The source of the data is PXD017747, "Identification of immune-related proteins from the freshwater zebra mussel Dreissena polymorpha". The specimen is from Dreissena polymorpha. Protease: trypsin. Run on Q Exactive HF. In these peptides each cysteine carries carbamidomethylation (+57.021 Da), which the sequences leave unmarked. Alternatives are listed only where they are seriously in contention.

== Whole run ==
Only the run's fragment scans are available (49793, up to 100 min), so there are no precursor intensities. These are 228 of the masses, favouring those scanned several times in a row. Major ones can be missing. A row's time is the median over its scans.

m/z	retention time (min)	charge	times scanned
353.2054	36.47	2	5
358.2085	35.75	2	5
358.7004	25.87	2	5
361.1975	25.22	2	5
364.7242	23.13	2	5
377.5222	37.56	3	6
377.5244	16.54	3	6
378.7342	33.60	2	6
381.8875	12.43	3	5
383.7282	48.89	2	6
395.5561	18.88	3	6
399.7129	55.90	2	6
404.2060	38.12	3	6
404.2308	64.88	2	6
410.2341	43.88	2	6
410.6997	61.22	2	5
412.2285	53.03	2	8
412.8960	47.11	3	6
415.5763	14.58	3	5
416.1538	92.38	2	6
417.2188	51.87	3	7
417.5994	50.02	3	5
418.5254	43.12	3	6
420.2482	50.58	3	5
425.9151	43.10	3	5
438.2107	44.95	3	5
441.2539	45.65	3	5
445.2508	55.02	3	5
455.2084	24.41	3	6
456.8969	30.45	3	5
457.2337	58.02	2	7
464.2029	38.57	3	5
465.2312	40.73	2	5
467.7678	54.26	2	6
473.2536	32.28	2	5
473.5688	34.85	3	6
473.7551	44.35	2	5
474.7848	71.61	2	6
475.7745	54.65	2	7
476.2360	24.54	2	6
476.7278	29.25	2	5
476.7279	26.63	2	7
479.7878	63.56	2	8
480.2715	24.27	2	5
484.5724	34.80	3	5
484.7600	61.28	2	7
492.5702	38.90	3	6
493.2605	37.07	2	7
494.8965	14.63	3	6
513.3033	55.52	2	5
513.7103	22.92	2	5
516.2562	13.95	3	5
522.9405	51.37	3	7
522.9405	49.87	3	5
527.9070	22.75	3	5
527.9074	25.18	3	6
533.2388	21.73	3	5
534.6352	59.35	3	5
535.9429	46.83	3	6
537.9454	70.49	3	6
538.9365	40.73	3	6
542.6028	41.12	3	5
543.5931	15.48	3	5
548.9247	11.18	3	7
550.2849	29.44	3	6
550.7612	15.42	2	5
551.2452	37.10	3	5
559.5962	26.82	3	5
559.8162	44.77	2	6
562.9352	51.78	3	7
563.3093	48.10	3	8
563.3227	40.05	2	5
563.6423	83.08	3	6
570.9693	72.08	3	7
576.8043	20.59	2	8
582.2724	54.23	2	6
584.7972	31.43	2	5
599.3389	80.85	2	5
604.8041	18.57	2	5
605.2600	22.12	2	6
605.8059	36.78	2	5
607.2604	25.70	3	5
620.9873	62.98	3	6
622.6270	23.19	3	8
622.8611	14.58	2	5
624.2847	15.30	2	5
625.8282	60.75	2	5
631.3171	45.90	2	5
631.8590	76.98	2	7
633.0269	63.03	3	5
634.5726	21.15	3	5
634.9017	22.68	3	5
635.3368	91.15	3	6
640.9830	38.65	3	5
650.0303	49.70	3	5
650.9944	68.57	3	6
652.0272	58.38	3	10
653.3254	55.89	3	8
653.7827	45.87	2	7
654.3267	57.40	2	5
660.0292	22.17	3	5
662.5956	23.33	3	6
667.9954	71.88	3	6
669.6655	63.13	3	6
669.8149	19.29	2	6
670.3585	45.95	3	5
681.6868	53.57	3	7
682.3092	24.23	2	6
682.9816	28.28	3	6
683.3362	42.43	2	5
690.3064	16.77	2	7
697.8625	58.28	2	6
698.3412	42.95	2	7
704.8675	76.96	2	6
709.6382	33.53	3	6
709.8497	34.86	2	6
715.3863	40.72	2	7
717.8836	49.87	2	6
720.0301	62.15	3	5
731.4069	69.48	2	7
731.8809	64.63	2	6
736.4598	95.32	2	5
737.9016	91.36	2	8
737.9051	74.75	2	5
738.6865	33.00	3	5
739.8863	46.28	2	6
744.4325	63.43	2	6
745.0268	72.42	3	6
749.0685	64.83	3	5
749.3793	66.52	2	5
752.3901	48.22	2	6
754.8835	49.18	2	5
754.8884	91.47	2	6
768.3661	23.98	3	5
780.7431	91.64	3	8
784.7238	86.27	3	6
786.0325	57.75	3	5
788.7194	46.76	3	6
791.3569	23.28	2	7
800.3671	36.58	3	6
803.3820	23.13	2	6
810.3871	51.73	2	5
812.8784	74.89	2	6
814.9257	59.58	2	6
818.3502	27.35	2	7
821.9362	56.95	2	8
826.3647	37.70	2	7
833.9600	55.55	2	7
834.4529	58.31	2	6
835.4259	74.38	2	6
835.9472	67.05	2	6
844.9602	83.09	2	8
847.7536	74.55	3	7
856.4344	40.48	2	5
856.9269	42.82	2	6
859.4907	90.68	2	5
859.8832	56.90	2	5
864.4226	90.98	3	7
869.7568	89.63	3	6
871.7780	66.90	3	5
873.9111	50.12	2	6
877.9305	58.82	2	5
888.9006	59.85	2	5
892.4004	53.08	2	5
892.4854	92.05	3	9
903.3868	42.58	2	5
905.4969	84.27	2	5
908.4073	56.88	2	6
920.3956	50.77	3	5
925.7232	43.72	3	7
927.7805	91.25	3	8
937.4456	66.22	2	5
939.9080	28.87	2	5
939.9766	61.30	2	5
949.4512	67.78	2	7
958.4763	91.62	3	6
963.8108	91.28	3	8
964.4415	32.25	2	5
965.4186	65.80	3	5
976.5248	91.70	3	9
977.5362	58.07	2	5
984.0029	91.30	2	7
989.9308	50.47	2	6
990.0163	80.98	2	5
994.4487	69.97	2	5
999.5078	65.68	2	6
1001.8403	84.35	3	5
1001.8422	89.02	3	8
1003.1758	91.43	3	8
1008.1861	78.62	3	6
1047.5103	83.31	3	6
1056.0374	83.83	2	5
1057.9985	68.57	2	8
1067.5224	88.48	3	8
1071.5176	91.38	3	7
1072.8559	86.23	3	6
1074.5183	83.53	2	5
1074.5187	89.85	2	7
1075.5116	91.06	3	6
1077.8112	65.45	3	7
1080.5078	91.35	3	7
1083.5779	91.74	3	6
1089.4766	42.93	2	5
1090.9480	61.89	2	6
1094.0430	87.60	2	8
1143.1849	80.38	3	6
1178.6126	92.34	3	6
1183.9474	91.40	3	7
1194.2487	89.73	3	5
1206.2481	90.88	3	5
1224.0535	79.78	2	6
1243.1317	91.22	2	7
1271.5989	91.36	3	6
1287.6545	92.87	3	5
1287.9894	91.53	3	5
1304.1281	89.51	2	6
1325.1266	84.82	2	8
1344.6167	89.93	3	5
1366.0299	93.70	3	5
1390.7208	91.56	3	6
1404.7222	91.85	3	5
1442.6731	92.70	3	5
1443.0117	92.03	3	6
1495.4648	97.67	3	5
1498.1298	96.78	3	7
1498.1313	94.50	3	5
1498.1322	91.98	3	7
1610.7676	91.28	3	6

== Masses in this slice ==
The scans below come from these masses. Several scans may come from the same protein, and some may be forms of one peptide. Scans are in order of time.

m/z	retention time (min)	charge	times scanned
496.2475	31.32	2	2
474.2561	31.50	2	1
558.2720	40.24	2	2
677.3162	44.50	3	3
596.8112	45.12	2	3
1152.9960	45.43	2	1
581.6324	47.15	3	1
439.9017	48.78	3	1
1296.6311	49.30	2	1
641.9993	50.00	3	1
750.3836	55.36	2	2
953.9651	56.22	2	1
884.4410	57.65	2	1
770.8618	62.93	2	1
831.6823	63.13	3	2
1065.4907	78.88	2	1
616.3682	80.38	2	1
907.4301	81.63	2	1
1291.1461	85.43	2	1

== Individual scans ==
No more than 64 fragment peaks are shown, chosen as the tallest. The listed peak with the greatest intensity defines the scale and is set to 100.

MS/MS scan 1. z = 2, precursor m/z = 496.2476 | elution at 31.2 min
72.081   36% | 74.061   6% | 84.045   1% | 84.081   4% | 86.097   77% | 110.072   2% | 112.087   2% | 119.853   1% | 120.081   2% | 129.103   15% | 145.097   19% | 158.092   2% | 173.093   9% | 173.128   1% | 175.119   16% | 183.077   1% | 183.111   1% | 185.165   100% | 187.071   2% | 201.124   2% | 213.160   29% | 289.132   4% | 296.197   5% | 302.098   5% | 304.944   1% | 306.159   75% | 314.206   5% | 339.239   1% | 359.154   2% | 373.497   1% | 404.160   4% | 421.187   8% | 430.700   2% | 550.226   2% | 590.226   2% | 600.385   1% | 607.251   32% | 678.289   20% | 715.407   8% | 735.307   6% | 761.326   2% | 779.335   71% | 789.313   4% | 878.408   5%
Identified fragments: y1 = 175.12; y2 = 306.16; y3 = 421.19; y4 = 550.23; y5 = 607.25; y6 = 678.29; y7 = 779.34; y8 = 878.41; b2 = 213.16; b3 = 314.21; y1-NH3 = 158.09; y2-NH3 = 289.13; y3-NH3 = 404.16; y5-NH3 = 590.23; y7-H2O = 761.33; y8-H2O^2+ = 430.70; b3-H2O = 296.20; a2 = 185.17; internal-TA-CO = 145.10; internal-TA = 173.09; internal-VT-CO = 173.13; internal-VT-H2O = 183.11; internal-GE = 187.07; internal-VT = 201.12; internal-GED = 302.10; internal-TAGE = 359.15; imm V = 72.08; imm T = 74.06; imm E-H2O = 84.05; imm L/I = 86.10; imm R-NH3 = 112.09
Match: LVTAGEDMR (0.99)

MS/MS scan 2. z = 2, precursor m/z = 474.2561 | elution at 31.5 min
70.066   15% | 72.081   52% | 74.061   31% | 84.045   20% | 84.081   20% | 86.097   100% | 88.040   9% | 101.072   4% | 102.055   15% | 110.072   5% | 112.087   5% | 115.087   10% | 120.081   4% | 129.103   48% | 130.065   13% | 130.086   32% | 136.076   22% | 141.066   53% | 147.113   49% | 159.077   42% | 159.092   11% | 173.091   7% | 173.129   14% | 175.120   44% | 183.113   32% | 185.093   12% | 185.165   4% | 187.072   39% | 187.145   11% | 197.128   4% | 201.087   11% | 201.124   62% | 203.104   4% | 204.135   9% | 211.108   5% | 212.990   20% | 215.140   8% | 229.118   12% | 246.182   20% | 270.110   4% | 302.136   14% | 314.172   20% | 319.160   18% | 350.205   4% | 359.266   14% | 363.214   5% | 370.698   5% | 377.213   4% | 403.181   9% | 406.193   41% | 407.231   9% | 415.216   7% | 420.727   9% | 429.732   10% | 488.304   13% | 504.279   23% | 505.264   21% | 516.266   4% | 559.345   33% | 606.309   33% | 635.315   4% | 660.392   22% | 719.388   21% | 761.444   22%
Identified fragments: y1 = 147.11; y3 = 319.16; y4 = 406.19; y5 = 505.26; y6 = 606.31; y7 = 719.39; b2 = 229.12; y1-H2O = 129.10; y1-NH3 = 130.09; y3-NH3 = 302.14; b2-H2O = 211.11; a1 = 102.06; a2 = 201.12; imm V = 72.08; imm T = 74.06; imm E-H2O = 84.05; imm K-NH3 = 84.08; imm L/I = 86.10; imm D = 88.04
Match: EVLTVSGDK (0.99)

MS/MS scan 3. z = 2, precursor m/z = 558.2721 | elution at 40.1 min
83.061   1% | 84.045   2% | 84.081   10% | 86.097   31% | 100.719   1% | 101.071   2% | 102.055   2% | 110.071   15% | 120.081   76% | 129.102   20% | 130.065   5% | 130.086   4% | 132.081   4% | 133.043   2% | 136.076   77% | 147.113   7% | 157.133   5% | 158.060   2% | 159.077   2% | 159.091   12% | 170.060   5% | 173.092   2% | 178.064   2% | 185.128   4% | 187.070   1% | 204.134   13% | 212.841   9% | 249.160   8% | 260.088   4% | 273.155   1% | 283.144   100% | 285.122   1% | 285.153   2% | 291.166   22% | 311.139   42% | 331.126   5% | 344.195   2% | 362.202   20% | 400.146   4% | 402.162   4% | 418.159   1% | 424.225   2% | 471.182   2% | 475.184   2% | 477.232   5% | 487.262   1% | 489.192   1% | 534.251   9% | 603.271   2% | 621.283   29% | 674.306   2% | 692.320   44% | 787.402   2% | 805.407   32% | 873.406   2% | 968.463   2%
Identified fragments: y1 = 147.11; y2 = 204.13; y3 = 291.17; y4 = 362.20; y5 = 477.23; y6 = 534.25; y7 = 621.28; y8 = 692.32; y9 = 805.41; y10 = 968.46; b2 = 311.14; b3 = 424.23; y1-H2O = 129.10; y1-NH3 = 130.09; y3-H2O = 273.16; y4-H2O = 344.20; y7-H2O = 603.27; y8-H2O = 674.31; y9-H2O = 787.40; a2 = 283.14; internal-IA-CO = 157.13; internal-AS = 159.08; internal-IA = 185.13; internal-DA = 187.07; internal-SGD = 260.09; internal-ASGD = 331.13; imm K-NH3 = 84.08; imm L/I = 86.10; imm F = 120.08; imm Y = 136.08
Match: FYIASGDASGK (0.99)

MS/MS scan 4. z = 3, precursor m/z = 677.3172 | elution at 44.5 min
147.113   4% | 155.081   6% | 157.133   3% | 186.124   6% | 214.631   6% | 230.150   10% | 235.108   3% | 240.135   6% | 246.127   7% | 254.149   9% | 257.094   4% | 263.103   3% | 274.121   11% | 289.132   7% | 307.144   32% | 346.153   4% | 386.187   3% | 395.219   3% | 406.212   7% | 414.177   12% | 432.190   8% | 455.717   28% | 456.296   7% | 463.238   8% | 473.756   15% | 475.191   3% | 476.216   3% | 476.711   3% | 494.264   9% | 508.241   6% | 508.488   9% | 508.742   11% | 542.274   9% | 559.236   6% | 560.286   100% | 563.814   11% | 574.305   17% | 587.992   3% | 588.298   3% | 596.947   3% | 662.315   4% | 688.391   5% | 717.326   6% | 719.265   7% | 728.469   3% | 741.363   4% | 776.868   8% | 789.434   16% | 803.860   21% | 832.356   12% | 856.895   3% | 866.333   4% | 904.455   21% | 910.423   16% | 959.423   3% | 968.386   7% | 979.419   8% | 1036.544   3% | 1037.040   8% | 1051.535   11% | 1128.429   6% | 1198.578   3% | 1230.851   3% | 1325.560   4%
Identified fragments: y1 = 147.11; y2 = 307.14; y3 = 406.21; y4 = 463.24; y5 = 560.29; y6 = 688.39; y7 = 789.43; y7^2+ = 395.22; y8 = 904.46; y9 = 1051.54; y10 = 1198.58; b2 = 274.12; b6 = 717.33; b7 = 832.36; b8 = 979.42; y2-H2O = 289.13; b14-H2O^2+ = 803.86; a2 = 246.13; internal-PG = 155.08; internal-GK = 186.12; internal-TK = 230.15; internal-DF-CO = 235.11; internal-PGV = 254.15; internal-DF = 263.10; internal-CGK = 346.15
Match: LCGKEEDFFDTKPGVCK (0.75)

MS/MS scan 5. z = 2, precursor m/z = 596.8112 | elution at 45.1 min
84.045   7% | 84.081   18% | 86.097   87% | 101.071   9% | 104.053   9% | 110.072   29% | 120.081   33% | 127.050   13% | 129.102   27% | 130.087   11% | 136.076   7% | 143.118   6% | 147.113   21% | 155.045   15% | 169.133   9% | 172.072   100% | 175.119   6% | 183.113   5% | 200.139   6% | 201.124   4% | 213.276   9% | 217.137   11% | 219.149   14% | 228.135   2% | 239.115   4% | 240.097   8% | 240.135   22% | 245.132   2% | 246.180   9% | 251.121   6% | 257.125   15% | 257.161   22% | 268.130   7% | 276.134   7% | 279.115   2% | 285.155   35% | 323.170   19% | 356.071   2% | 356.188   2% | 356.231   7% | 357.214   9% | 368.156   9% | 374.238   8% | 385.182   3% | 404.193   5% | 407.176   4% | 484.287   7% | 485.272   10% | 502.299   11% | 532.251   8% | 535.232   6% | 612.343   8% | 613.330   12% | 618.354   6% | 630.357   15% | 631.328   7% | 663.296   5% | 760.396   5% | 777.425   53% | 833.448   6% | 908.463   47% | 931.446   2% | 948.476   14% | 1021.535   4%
Identified fragments: y1 = 147.11; y2 = 246.18; y3 = 374.24; y4 = 502.30; y5 = 630.36; y6 = 777.43; y7 = 908.46; b2 = 172.07; b3 = 285.16; y1-H2O = 129.10; y1-NH3 = 130.09; y3-H2O = 356.23; y3-NH3 = 357.21; y4-H2O = 484.29; y4-NH3 = 485.27; y5-NH3 = 613.33; y6-NH3 = 760.40; b2-NH3 = 155.05; b3-NH3 = 268.13; a3 = 257.16; internal-NI-CO = 200.14; internal-IM-CO = 217.14; internal-NI = 228.14; internal-IM = 245.13; internal-MF-CO = 251.12; internal-QQ = 257.13; internal-FQ = 276.13; internal-MF = 279.12; internal-QQQ = 385.18; internal-FQQ = 404.19; internal-MFQ = 407.18; internal-FQQQ = 532.25; internal-MFQQ = 535.23; imm Q-NH3 = 84.05; imm K-NH3 = 84.08; imm L/I = 86.10; imm Q = 101.07; imm M = 104.05; imm F = 120.08
Match: GNIMFQQQVK (0.99)

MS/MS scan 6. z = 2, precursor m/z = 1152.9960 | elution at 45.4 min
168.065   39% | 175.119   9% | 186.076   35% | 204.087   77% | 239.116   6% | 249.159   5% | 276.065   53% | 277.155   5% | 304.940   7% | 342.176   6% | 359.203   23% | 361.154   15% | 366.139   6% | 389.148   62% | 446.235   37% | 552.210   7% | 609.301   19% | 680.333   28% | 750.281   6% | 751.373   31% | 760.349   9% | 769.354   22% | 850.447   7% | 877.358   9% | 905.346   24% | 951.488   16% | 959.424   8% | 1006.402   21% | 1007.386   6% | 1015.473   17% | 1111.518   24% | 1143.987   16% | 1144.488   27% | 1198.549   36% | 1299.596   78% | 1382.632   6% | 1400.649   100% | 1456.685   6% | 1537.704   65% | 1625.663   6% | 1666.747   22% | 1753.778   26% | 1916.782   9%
Identified fragments: y1 = 175.12; y3 = 359.20; y4 = 446.24; y5 = 609.30; y6 = 680.33; y7 = 751.37; y8 = 850.45; y9 = 951.49; y10 = 1111.52; y11 = 1198.55; y12 = 1299.60; y13 = 1400.65; y14 = 1537.70; y14^2+ = 769.35; y15 = 1666.75; y16 = 1753.78; y18^2+ = 1015.47; b2 = 276.07; b3 = 389.15; b4 = 552.21; b7 = 905.35; b14 = 1625.66; y3-NH3 = 342.18; y13-H2O = 1382.63; y14-H2O^2+ = 760.35; b6-H2O = 750.28; a3 = 361.15; prec-H2O^2+ = 1143.99; prec-NH3^2+ = 1144.49; internal-IY-CO = 249.16; internal-IY = 277.16
Match: CDIYSEHTTSCTVAAYSPSR (0.99)

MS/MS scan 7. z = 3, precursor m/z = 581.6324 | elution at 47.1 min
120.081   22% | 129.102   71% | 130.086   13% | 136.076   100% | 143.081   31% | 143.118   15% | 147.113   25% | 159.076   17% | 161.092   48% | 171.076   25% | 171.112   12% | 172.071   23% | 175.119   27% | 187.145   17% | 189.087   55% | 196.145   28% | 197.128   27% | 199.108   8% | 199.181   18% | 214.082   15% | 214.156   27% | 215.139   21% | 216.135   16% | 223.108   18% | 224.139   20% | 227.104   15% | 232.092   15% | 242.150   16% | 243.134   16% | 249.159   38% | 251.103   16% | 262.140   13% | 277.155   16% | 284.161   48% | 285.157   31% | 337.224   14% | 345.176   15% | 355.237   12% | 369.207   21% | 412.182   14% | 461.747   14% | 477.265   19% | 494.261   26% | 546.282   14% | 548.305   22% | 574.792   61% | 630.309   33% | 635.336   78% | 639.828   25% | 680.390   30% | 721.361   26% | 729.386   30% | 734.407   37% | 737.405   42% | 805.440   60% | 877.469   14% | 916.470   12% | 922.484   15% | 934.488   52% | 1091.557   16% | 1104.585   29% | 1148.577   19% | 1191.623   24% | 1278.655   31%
Identified fragments: y1 = 147.11; y2 = 262.14; y4 = 477.27; y5 = 548.31; y6 = 635.34; y7 = 734.41; y8 = 805.44; y9 = 934.49; y11 = 1104.59; y12 = 1191.62; y13 = 1278.66; y13^2+ = 639.83; y14^2+ = 721.36; b2 = 189.09; y1-H2O = 129.10; y1-NH3 = 130.09; y9-H2O = 916.47; b2-H2O = 171.08; b3-H2O = 284.16; a2 = 161.09; internal-GL-CO = 143.12; internal-SA = 159.08; internal-GL = 171.11; internal-TI-CO = 187.15; internal-TI-H2O = 197.13; internal-SSG-H2O = 214.08; internal-TI = 215.14; internal-SK = 216.14; internal-YS-CO = 223.11; internal-SSG = 232.09; internal-LE = 243.13; internal-IY-CO = 249.16; internal-YS = 251.10; internal-IY = 277.16; internal-SSGL = 345.18; imm Y = 136.08
Match: STIYSSGLEAVSASKDK (0.99)

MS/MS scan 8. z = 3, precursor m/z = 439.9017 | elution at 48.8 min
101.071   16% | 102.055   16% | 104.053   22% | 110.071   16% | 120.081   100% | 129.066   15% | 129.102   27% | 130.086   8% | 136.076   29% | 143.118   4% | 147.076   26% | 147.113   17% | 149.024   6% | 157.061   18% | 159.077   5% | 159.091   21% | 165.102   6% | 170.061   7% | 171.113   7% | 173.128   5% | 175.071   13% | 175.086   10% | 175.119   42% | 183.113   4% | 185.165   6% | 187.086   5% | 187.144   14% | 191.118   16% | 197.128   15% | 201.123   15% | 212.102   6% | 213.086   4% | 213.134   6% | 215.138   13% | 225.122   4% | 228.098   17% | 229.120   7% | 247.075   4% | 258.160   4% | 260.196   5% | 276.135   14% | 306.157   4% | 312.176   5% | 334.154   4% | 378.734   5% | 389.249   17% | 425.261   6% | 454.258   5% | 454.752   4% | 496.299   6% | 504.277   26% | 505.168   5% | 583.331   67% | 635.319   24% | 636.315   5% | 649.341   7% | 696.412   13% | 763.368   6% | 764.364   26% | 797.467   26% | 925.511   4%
Identified fragments: y1 = 175.12; y2 = 312.18; y3 = 425.26; y3^2+ = 213.13; y4 = 496.30; y5 = 583.33; y6 = 696.41; y7 = 797.47; y8 = 925.51; b2 = 175.07; y8-H2O^2+ = 454.26; y8-NH3^2+ = 454.75; b2-H2O = 157.06; b3-H2O = 228.10; a2 = 147.08; internal-SA = 159.08; internal-IS-CO = 173.13; internal-IS-H2O = 183.11; internal-TI-CO = 187.14; internal-TI-H2O = 197.13; internal-IS = 201.12; internal-TI = 215.14; internal-FQ = 276.14; imm Q = 101.07; imm H = 110.07; imm F = 120.08
Match: SSAFQTISALHR (0.99)

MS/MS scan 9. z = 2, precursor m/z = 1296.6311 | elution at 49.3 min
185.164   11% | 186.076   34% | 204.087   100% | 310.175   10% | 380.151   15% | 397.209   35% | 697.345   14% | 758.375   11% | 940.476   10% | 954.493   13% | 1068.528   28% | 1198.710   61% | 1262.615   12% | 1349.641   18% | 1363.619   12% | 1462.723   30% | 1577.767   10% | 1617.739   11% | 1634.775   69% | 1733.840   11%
Identified fragments: y2 = 310.18; y3 = 397.21; y6 = 697.35; y9 = 954.49; y10 = 1068.53; y12 = 1262.62; y13 = 1349.64; y14 = 1462.72; y15 = 1577.77; y16 = 1634.78; y17 = 1733.84; b8 = 758.38; y16-NH3 = 1617.74; b10-H2O = 940.48; a2 = 185.16
Match: VITADSGNTVGDLSGHNGTVNSVSYK (0.90)

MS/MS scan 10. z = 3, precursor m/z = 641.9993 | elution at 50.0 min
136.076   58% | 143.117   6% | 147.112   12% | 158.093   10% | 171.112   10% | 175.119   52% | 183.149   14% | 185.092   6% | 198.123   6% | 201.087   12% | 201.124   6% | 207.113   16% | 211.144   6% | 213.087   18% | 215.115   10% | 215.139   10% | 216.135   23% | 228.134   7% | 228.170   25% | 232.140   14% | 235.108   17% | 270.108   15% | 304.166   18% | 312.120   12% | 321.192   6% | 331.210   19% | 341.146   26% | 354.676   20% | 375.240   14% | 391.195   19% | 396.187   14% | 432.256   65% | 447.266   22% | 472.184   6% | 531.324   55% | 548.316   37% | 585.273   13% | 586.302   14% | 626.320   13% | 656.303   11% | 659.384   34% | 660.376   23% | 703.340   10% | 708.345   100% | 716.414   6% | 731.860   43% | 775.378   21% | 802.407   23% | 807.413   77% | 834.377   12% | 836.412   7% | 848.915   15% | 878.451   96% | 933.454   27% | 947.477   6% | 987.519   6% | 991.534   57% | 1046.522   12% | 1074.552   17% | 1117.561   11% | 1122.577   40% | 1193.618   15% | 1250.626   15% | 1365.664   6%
Identified fragments: y1 = 175.12; y4 = 447.27; y5 = 548.32; y6 = 708.35; y6^2+ = 354.68; y7 = 807.41; y8 = 878.45; y9 = 991.53; y10 = 1122.58; y11 = 1193.62; y12 = 1250.63; y13 = 1365.66; y14^2+ = 731.86; y15^2+ = 775.38; y16^2+ = 848.92; b2 = 228.17; b3 = 375.24; b8 = 802.41; b9 = 933.45; b10 = 1046.52; b11 = 1117.56; y1-NH3 = 158.09; b2-NH3 = 211.14; internal-AV-CO = 143.12; internal-AV = 171.11; internal-SP = 185.09; internal-SK-H2O = 198.12; internal-FS-CO = 207.11; internal-PD = 213.09; internal-SK = 216.14; internal-FS = 235.11; internal-PDG = 270.11; internal-PDGA = 341.15; internal-PDGAM = 472.18; internal-PDGAML = 585.27
Match: VKFSPDGAMLAVCTGSKR (0.99)

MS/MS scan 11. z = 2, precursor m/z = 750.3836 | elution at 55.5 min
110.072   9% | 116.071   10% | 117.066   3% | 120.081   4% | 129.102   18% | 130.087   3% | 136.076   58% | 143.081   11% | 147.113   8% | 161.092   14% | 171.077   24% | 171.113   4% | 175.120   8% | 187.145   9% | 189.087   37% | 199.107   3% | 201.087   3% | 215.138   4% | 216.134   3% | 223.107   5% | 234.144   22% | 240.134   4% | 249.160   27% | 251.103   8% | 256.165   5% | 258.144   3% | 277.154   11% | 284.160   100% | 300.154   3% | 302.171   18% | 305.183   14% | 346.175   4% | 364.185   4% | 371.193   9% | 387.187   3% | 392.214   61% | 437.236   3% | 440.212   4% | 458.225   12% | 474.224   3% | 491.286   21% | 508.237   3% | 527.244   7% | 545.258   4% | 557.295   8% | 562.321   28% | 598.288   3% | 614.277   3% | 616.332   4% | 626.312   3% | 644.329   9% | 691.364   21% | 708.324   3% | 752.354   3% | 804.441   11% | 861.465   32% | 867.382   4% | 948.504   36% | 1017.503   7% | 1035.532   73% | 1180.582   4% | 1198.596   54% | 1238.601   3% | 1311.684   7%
Compared with scan 7, the neutral mass is about 243.12 Da lighter. Shared peaks include that scan's b2 and y1. Moved by the same mass: scan 7's y4 to 234.14 (y2 here), y5 to 305.18 (y3 here), y6 to 392.21 (y4 here), y7 to 491.29 (y5 here), y8 to 562.32 (y6 here).
Identified fragments: y1 = 147.11; y2 = 234.14; y3 = 305.18; y4 = 392.21; y5 = 491.29; y6 = 562.32; y7 = 691.36; y8 = 804.44; y9 = 861.47; y10 = 948.50; y11 = 1035.53; y12 = 1198.60; y13 = 1311.68; b2 = 189.09; b3 = 302.17; y1-H2O = 129.10; y1-NH3 = 130.09; y2-H2O = 216.13; y12-H2O = 1180.58; b2-H2O = 171.08; b3-H2O = 284.16; a2 = 161.09; internal-GL = 171.11; internal-TI-CO = 187.15; internal-EA = 201.09; internal-TI = 215.14; internal-YS-CO = 223.11; internal-SGL-H2O = 240.13; internal-IY-CO = 249.16; internal-YS = 251.10; internal-SGL = 258.14; internal-IY = 277.15; internal-GLE = 300.15; internal-IYS-H2O = 346.18; internal-IYS = 364.19; internal-GLEA = 371.19; internal-SGLE = 387.19; imm Y = 136.08
Match: STIYSSGLEAVSASK (0.99)

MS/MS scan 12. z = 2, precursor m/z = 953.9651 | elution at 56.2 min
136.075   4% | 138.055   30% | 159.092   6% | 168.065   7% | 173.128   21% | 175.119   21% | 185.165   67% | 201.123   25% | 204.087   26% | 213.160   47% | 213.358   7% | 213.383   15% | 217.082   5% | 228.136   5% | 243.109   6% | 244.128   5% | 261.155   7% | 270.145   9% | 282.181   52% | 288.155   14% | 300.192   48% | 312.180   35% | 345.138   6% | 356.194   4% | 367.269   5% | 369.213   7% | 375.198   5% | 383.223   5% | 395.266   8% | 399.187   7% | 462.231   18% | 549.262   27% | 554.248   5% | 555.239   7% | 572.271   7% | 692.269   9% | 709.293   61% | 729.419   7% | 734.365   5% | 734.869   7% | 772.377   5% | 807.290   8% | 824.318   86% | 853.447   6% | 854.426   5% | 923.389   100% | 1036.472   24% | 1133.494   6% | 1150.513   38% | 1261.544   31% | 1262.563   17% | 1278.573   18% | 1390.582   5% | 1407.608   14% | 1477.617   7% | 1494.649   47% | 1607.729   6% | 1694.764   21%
Identified fragments: y2 = 261.16; y3 = 375.20; y4 = 462.23; y5 = 549.26; y6 = 709.29; y7 = 824.32; y8 = 923.39; y9 = 1036.47; y10 = 1150.51; y11 = 1278.57; y12 = 1407.61; y13 = 1494.65; y14 = 1607.73; y15 = 1694.76; b2 = 213.16; b3 = 300.19; y2-NH3 = 244.13; y6-NH3 = 692.27; y7-NH3 = 807.29; y10-NH3 = 1133.49; y11-NH3 = 1261.54; y12-NH3 = 1390.58; y13-NH3 = 1477.62; b3-H2O = 282.18; b4-H2O = 395.27; b8-H2O = 853.45; b8-NH3 = 854.43; a2 = 185.17; internal-SL-CO = 173.13; internal-SL = 201.12; internal-SE = 217.08; internal-NI = 228.14; internal-QN = 243.11; internal-SLS-H2O = 270.15; internal-SLS = 288.16; internal-SEQ = 345.14; internal-QNI = 356.19
Match: LVSLSEQNIVDCSSNNK (0.99)

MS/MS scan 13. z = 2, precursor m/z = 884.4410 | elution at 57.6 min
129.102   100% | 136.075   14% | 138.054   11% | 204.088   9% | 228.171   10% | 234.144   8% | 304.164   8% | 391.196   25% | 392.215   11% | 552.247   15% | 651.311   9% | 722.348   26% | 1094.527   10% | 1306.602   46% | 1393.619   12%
Compared with scan 10, this peptide measures about 156.11 Da lighter. The peaks in common include that scan's b2. Shifted by that mass: that scan's y5 to 392.22 (y4 here), y6 to 552.25 (y5 here), y7 to 651.31 (y6 here), y8 to 722.35 (y7 here), y12 to 1094.53 (y11 here).
Identified fragments: y2 = 234.14; y4 = 392.22; y5 = 552.25; y6 = 651.31; y7 = 722.35; y11 = 1094.53; y13 = 1306.60; y14 = 1393.62; b2 = 228.17; y1-H2O = 129.10
Match: VKFSPDGAMLAVCTGSK (0.99)

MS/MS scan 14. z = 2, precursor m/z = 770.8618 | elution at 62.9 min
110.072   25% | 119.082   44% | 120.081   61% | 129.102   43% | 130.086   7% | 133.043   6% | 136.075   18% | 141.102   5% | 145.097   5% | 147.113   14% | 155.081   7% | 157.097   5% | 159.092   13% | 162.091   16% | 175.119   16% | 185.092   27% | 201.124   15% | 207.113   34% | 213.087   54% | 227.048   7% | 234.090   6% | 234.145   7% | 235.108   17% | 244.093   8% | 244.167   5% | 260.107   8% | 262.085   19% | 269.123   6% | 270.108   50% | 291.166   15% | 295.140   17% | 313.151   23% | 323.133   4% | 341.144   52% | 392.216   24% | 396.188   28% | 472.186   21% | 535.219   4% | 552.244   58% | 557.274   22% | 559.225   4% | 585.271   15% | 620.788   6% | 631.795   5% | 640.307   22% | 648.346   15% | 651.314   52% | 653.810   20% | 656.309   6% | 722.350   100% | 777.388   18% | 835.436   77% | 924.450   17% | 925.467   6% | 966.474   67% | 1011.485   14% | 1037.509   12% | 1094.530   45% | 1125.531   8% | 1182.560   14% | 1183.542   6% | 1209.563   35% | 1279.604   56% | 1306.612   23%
Relative to scan 13, the neutral mass is about 227.16 Da lighter. Shared peaks include that scan's y2, y4, y5, y6, y7, y11 and y13.
Identified fragments: y1 = 147.11; y2 = 234.15; y3 = 291.17; y4 = 392.22; y5 = 552.24; y6 = 651.31; y7 = 722.35; y8 = 835.44; y9 = 966.47; y10 = 1037.51; y11 = 1094.53; y12 = 1209.56; y13 = 1306.61; y13^2+ = 653.81; b2 = 235.11; y1-H2O = 129.10; y1-NH3 = 130.09; y5-NH3 = 535.22; a2 = 207.11; internal-SP-CO = 157.10; internal-SP = 185.09; internal-PD = 213.09; internal-CT-CO = 234.09; internal-DGA = 244.09; internal-VC = 260.11; internal-CT = 262.09; internal-PDG = 270.11; internal-PDGA = 341.14; internal-PDGAM = 472.19; internal-PDGAML = 585.27; imm F = 120.08; imm C(cam) = 133.04
Match: FSPDGAMLAVCTGSK (0.99)

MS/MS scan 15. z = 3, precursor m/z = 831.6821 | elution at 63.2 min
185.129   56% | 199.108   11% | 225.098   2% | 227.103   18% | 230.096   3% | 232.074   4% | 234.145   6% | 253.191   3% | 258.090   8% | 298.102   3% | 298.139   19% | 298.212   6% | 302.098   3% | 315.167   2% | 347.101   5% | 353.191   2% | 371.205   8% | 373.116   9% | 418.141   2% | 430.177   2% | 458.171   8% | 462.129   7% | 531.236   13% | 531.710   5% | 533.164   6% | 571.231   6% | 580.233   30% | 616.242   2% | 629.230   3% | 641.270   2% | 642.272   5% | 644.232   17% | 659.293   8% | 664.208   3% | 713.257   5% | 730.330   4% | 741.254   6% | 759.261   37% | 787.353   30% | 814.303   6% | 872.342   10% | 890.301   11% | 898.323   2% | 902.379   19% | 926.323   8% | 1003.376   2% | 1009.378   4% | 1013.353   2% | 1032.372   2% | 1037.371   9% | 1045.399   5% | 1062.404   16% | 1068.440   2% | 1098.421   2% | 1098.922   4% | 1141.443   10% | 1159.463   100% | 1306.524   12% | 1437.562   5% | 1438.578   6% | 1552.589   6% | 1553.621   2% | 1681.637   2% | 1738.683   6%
Identified fragments: y2 = 234.15; y3 = 371.21; y4 = 531.24; y5 = 659.29; y6 = 730.33; y7 = 787.35; y8 = 902.38; y9 = 1062.40; y9^2+ = 531.71; y10 = 1159.46; y10^2+ = 580.23; y11 = 1306.52; y12 = 1437.56; y13 = 1552.59; y14 = 1681.64; y15 = 1738.68; y19^2+ = 1098.42; b2 = 185.13; b3 = 298.21; y3-H2O = 353.19; y5-NH3 = 642.27; y9-NH3 = 1045.40; y10-H2O = 1141.44; y10-H2O^2+ = 571.23; internal-PE-CO = 199.11; internal-HS = 225.10; internal-PE = 227.10; internal-PC-CO = 230.10; internal-AC = 232.07; internal-PC = 258.09; internal-PEA = 298.14; internal-GED = 302.10; internal-CGE = 347.10; internal-PCD = 373.12; internal-EACG = 418.14; internal-PEAC = 458.17; internal-CGED = 462.13; internal-PCDGAQ = 629.23; internal-PEACGE = 644.23; y19^2+ M+1 = 1098.92
Match: ALLPEACGEDMFPCDGAQCHSK (0.75)

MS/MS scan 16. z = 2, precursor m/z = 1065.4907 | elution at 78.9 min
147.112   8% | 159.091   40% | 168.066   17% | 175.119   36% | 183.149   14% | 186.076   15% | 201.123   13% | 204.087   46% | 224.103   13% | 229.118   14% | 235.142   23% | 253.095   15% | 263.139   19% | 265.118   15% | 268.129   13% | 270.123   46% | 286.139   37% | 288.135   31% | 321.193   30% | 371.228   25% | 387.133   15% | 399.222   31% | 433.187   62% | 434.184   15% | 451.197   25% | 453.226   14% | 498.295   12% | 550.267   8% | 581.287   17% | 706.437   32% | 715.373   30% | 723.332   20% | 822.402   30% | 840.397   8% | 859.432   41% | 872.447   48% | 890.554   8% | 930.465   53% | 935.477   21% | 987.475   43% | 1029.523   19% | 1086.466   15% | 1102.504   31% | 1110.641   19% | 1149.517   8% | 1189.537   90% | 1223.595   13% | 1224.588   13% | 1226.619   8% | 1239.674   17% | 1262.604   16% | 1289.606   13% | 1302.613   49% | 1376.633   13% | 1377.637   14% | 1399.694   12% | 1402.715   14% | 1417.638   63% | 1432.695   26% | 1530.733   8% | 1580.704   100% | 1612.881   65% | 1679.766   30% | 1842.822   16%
Identified fragments: y1 = 175.12; y3 = 453.23; y4 = 581.29; y6 = 872.45; y7 = 987.48; y8 = 1102.50; y9 = 1189.54; y10 = 1302.61; y11 = 1417.64; y12 = 1580.70; y13 = 1679.77; y13^2+ = 840.40; y14 = 1842.82; b2 = 288.14; b3 = 451.20; b4 = 550.27; b2-H2O = 270.12; b3-H2O = 433.19; internal-IS = 201.12; internal-DI = 229.12; internal-YV-CO = 235.14; internal-YV = 263.14; internal-TY = 265.12; imm W = 159.09
Match: WTYVYDISDDYKQMFR (0.99)

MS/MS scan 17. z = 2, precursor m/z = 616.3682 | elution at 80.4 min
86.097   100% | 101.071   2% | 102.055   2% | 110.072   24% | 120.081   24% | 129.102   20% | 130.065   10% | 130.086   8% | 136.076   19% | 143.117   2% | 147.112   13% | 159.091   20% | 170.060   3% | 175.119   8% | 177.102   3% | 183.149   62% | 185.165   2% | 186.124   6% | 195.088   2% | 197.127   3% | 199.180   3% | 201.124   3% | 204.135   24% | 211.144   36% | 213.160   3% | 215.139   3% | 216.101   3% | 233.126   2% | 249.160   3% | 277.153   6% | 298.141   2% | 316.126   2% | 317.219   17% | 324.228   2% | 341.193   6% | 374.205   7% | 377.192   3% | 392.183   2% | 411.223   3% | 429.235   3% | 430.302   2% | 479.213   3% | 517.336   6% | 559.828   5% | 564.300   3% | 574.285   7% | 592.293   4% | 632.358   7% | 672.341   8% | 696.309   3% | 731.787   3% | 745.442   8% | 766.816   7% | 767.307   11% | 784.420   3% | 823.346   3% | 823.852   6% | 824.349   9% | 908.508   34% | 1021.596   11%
Identified fragments: y1 = 147.11; y2 = 204.14; y3 = 317.22; y4 = 430.30; y5 = 517.34; y6 = 632.36; y7 = 745.44; y8 = 908.51; y9 = 1021.60; y10^2+ = 559.83; b2 = 211.14; b3 = 324.23; y1-H2O = 129.10; y1-NH3 = 130.09; y2-H2O = 186.12; b7-H2O = 784.42; a2 = 183.15; internal-SI = 201.12; internal-IY-CO = 249.16; internal-IY = 277.15; internal-PIY = 374.21; internal-YLD = 392.18; internal-LDSI = 429.24; internal-YLDS = 479.21; imm L/I = 86.10; imm Y = 136.08
Match: LPIYLDSIIGK (0.99)

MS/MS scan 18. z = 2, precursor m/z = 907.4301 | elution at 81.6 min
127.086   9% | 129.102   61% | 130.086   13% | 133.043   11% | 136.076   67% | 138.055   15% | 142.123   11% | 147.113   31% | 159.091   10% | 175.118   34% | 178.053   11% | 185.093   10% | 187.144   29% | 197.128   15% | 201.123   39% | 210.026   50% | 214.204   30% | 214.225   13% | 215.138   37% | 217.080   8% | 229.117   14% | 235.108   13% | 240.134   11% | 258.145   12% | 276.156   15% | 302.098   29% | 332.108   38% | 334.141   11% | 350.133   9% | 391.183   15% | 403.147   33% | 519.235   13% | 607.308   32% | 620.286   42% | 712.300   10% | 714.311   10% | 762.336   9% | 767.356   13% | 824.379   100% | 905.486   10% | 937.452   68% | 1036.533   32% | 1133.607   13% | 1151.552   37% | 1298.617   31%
Identified fragments: y1 = 147.11; y2 = 276.16; y3 = 391.18; y4 = 519.24; y5 = 620.29; y6 = 767.36; y7 = 824.38; y8 = 937.45; y9 = 1036.53; y10 = 1151.55; y11 = 1298.62; b2 = 215.14; y1-H2O = 129.10; y1-NH3 = 130.09; y2-H2O = 258.15; b2-H2O = 197.13; a2 = 187.14; internal-TD = 217.08; internal-DDA = 302.10; internal-TDD = 332.11; internal-DAF = 334.14; internal-TDDA = 403.15
Match: ITDDAFDVLGFTQDEK (0.99)

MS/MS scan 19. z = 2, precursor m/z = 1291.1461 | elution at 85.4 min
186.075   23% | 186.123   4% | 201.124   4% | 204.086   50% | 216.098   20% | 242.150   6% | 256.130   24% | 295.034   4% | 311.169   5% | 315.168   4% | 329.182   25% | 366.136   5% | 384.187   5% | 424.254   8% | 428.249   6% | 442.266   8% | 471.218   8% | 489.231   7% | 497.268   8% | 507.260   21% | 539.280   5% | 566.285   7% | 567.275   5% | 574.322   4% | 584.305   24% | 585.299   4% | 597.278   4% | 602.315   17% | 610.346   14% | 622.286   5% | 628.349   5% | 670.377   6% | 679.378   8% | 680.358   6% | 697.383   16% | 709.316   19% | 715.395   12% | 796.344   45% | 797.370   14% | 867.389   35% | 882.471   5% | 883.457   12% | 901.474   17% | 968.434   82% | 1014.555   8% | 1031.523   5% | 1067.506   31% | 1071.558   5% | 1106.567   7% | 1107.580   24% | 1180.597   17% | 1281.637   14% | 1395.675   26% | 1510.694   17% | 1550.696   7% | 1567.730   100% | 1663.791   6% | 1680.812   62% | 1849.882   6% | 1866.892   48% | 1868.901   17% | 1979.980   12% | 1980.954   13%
Identified fragments: y4 = 507.26; y5 = 622.29; y6 = 709.32; y7 = 796.34; y8 = 867.39; y9 = 968.43; y10 = 1067.51; y11 = 1180.60; y12 = 1281.64; y13 = 1395.68; y14 = 1510.69; y15 = 1567.73; y16 = 1680.81; y17 = 1866.89; y18 = 1979.98; b5 = 489.23; b6 = 602.32; b7 = 715.40; b8 = 901.47; b9 = 1014.56; y15-NH3 = 1550.70; y16-NH3 = 1663.79; y17-NH3 = 1849.88; b3-H2O = 256.13; b5-H2O = 471.22; b6-H2O = 584.31; b7-H2O = 697.38; b8-H2O = 883.46; a6 = 574.32; internal-VT = 201.12; internal-SQ = 216.10; internal-QL = 242.15; internal-VSQ = 315.17; internal-SQL = 329.18; internal-VSQL = 428.25; internal-SQLL = 442.27
Match: SSVSQLLWLGDNTLVTASSDCSIK (0.99)

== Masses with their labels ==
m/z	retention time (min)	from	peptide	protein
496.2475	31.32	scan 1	LVTAGEDMR	Actin-interacting protein 1 (A0A9D4BL51)
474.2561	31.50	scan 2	EVLTVSGDK	Actin-interacting protein 1 (A0A9D4BL51)
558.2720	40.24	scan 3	FYIASGDASGK	Actin-interacting protein 1 (A0A9D4BL51)
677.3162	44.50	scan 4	LCGKEEDFFDTKPGVCK (uncertain)	-
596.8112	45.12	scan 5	GNIMFQQQVK	Actin-interacting protein 1 (A0A9D4BL51)
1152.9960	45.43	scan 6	CDIYSEHTTSCTVAAYSPSR	Actin-interacting protein 1 (A0A9D4BL51)
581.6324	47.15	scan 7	STIYSSGLEAVSASKDK	Actin-interacting protein 1 (A0A9D4BL51)
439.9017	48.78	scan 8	SSAFQTISALHR	Myosin heavy chain (A0A9D4I5J7)
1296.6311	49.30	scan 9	VITADSGNTVGDLSGHNGTVNSVSYK	Actin-interacting protein 1 (A0A9D4BL51)
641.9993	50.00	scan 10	VKFSPDGAMLAVCTGSKR	Actin-interacting protein 1 (A0A9D4BL51)
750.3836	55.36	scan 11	STIYSSGLEAVSASK	Actin-interacting protein 1 (A0A9D4BL51)
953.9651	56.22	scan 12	LVSLSEQNIVDCSSNNK	Cathepsin L (A0A9D4RHW8)
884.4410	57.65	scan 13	VKFSPDGAMLAVCTGSK	Actin-interacting protein 1 (A0A9D4BL51)
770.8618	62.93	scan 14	FSPDGAMLAVCTGSK	Actin-interacting protein 1 (A0A9D4BL51)
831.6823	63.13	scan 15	ALLPEACGEDMFPCDGAQCHSK (uncertain)	-
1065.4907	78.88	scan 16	WTYVYDISDDYKQMFR	Actin-interacting protein 1 (A0A9D4BL51)
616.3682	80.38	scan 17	LPIYLDSIIGK	a variant or close relative of Myosin heavy chain (A0A9D4I5J7)
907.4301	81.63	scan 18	ITDDAFDVLGFTQDEK	Myosin heavy chain (A0A9D4I5J7)
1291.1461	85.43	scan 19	SSVSQLLWLGDNTLVTASSDCSIK	Actin-interacting protein 1 (A0A9D4BL51)

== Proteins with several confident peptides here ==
- Scans 1, 2, 3, 5, 6, 7, 9, 10, 11, 13, 14, 16 and 19: 13 peptides of Actin-interacting protein 1 (DPMN_067176, A0A9D4BL51). These scans cover residues 52-82, 131-156, 163-171, 248-256, 336-352, 435-444, 492-525 and 578-601 of its 607 residues.
- Scans 8, 17 and 18: 3 peptides of Myosin heavy chain (DPMN_182601, A0A9D4I5J7) or of its close relatives.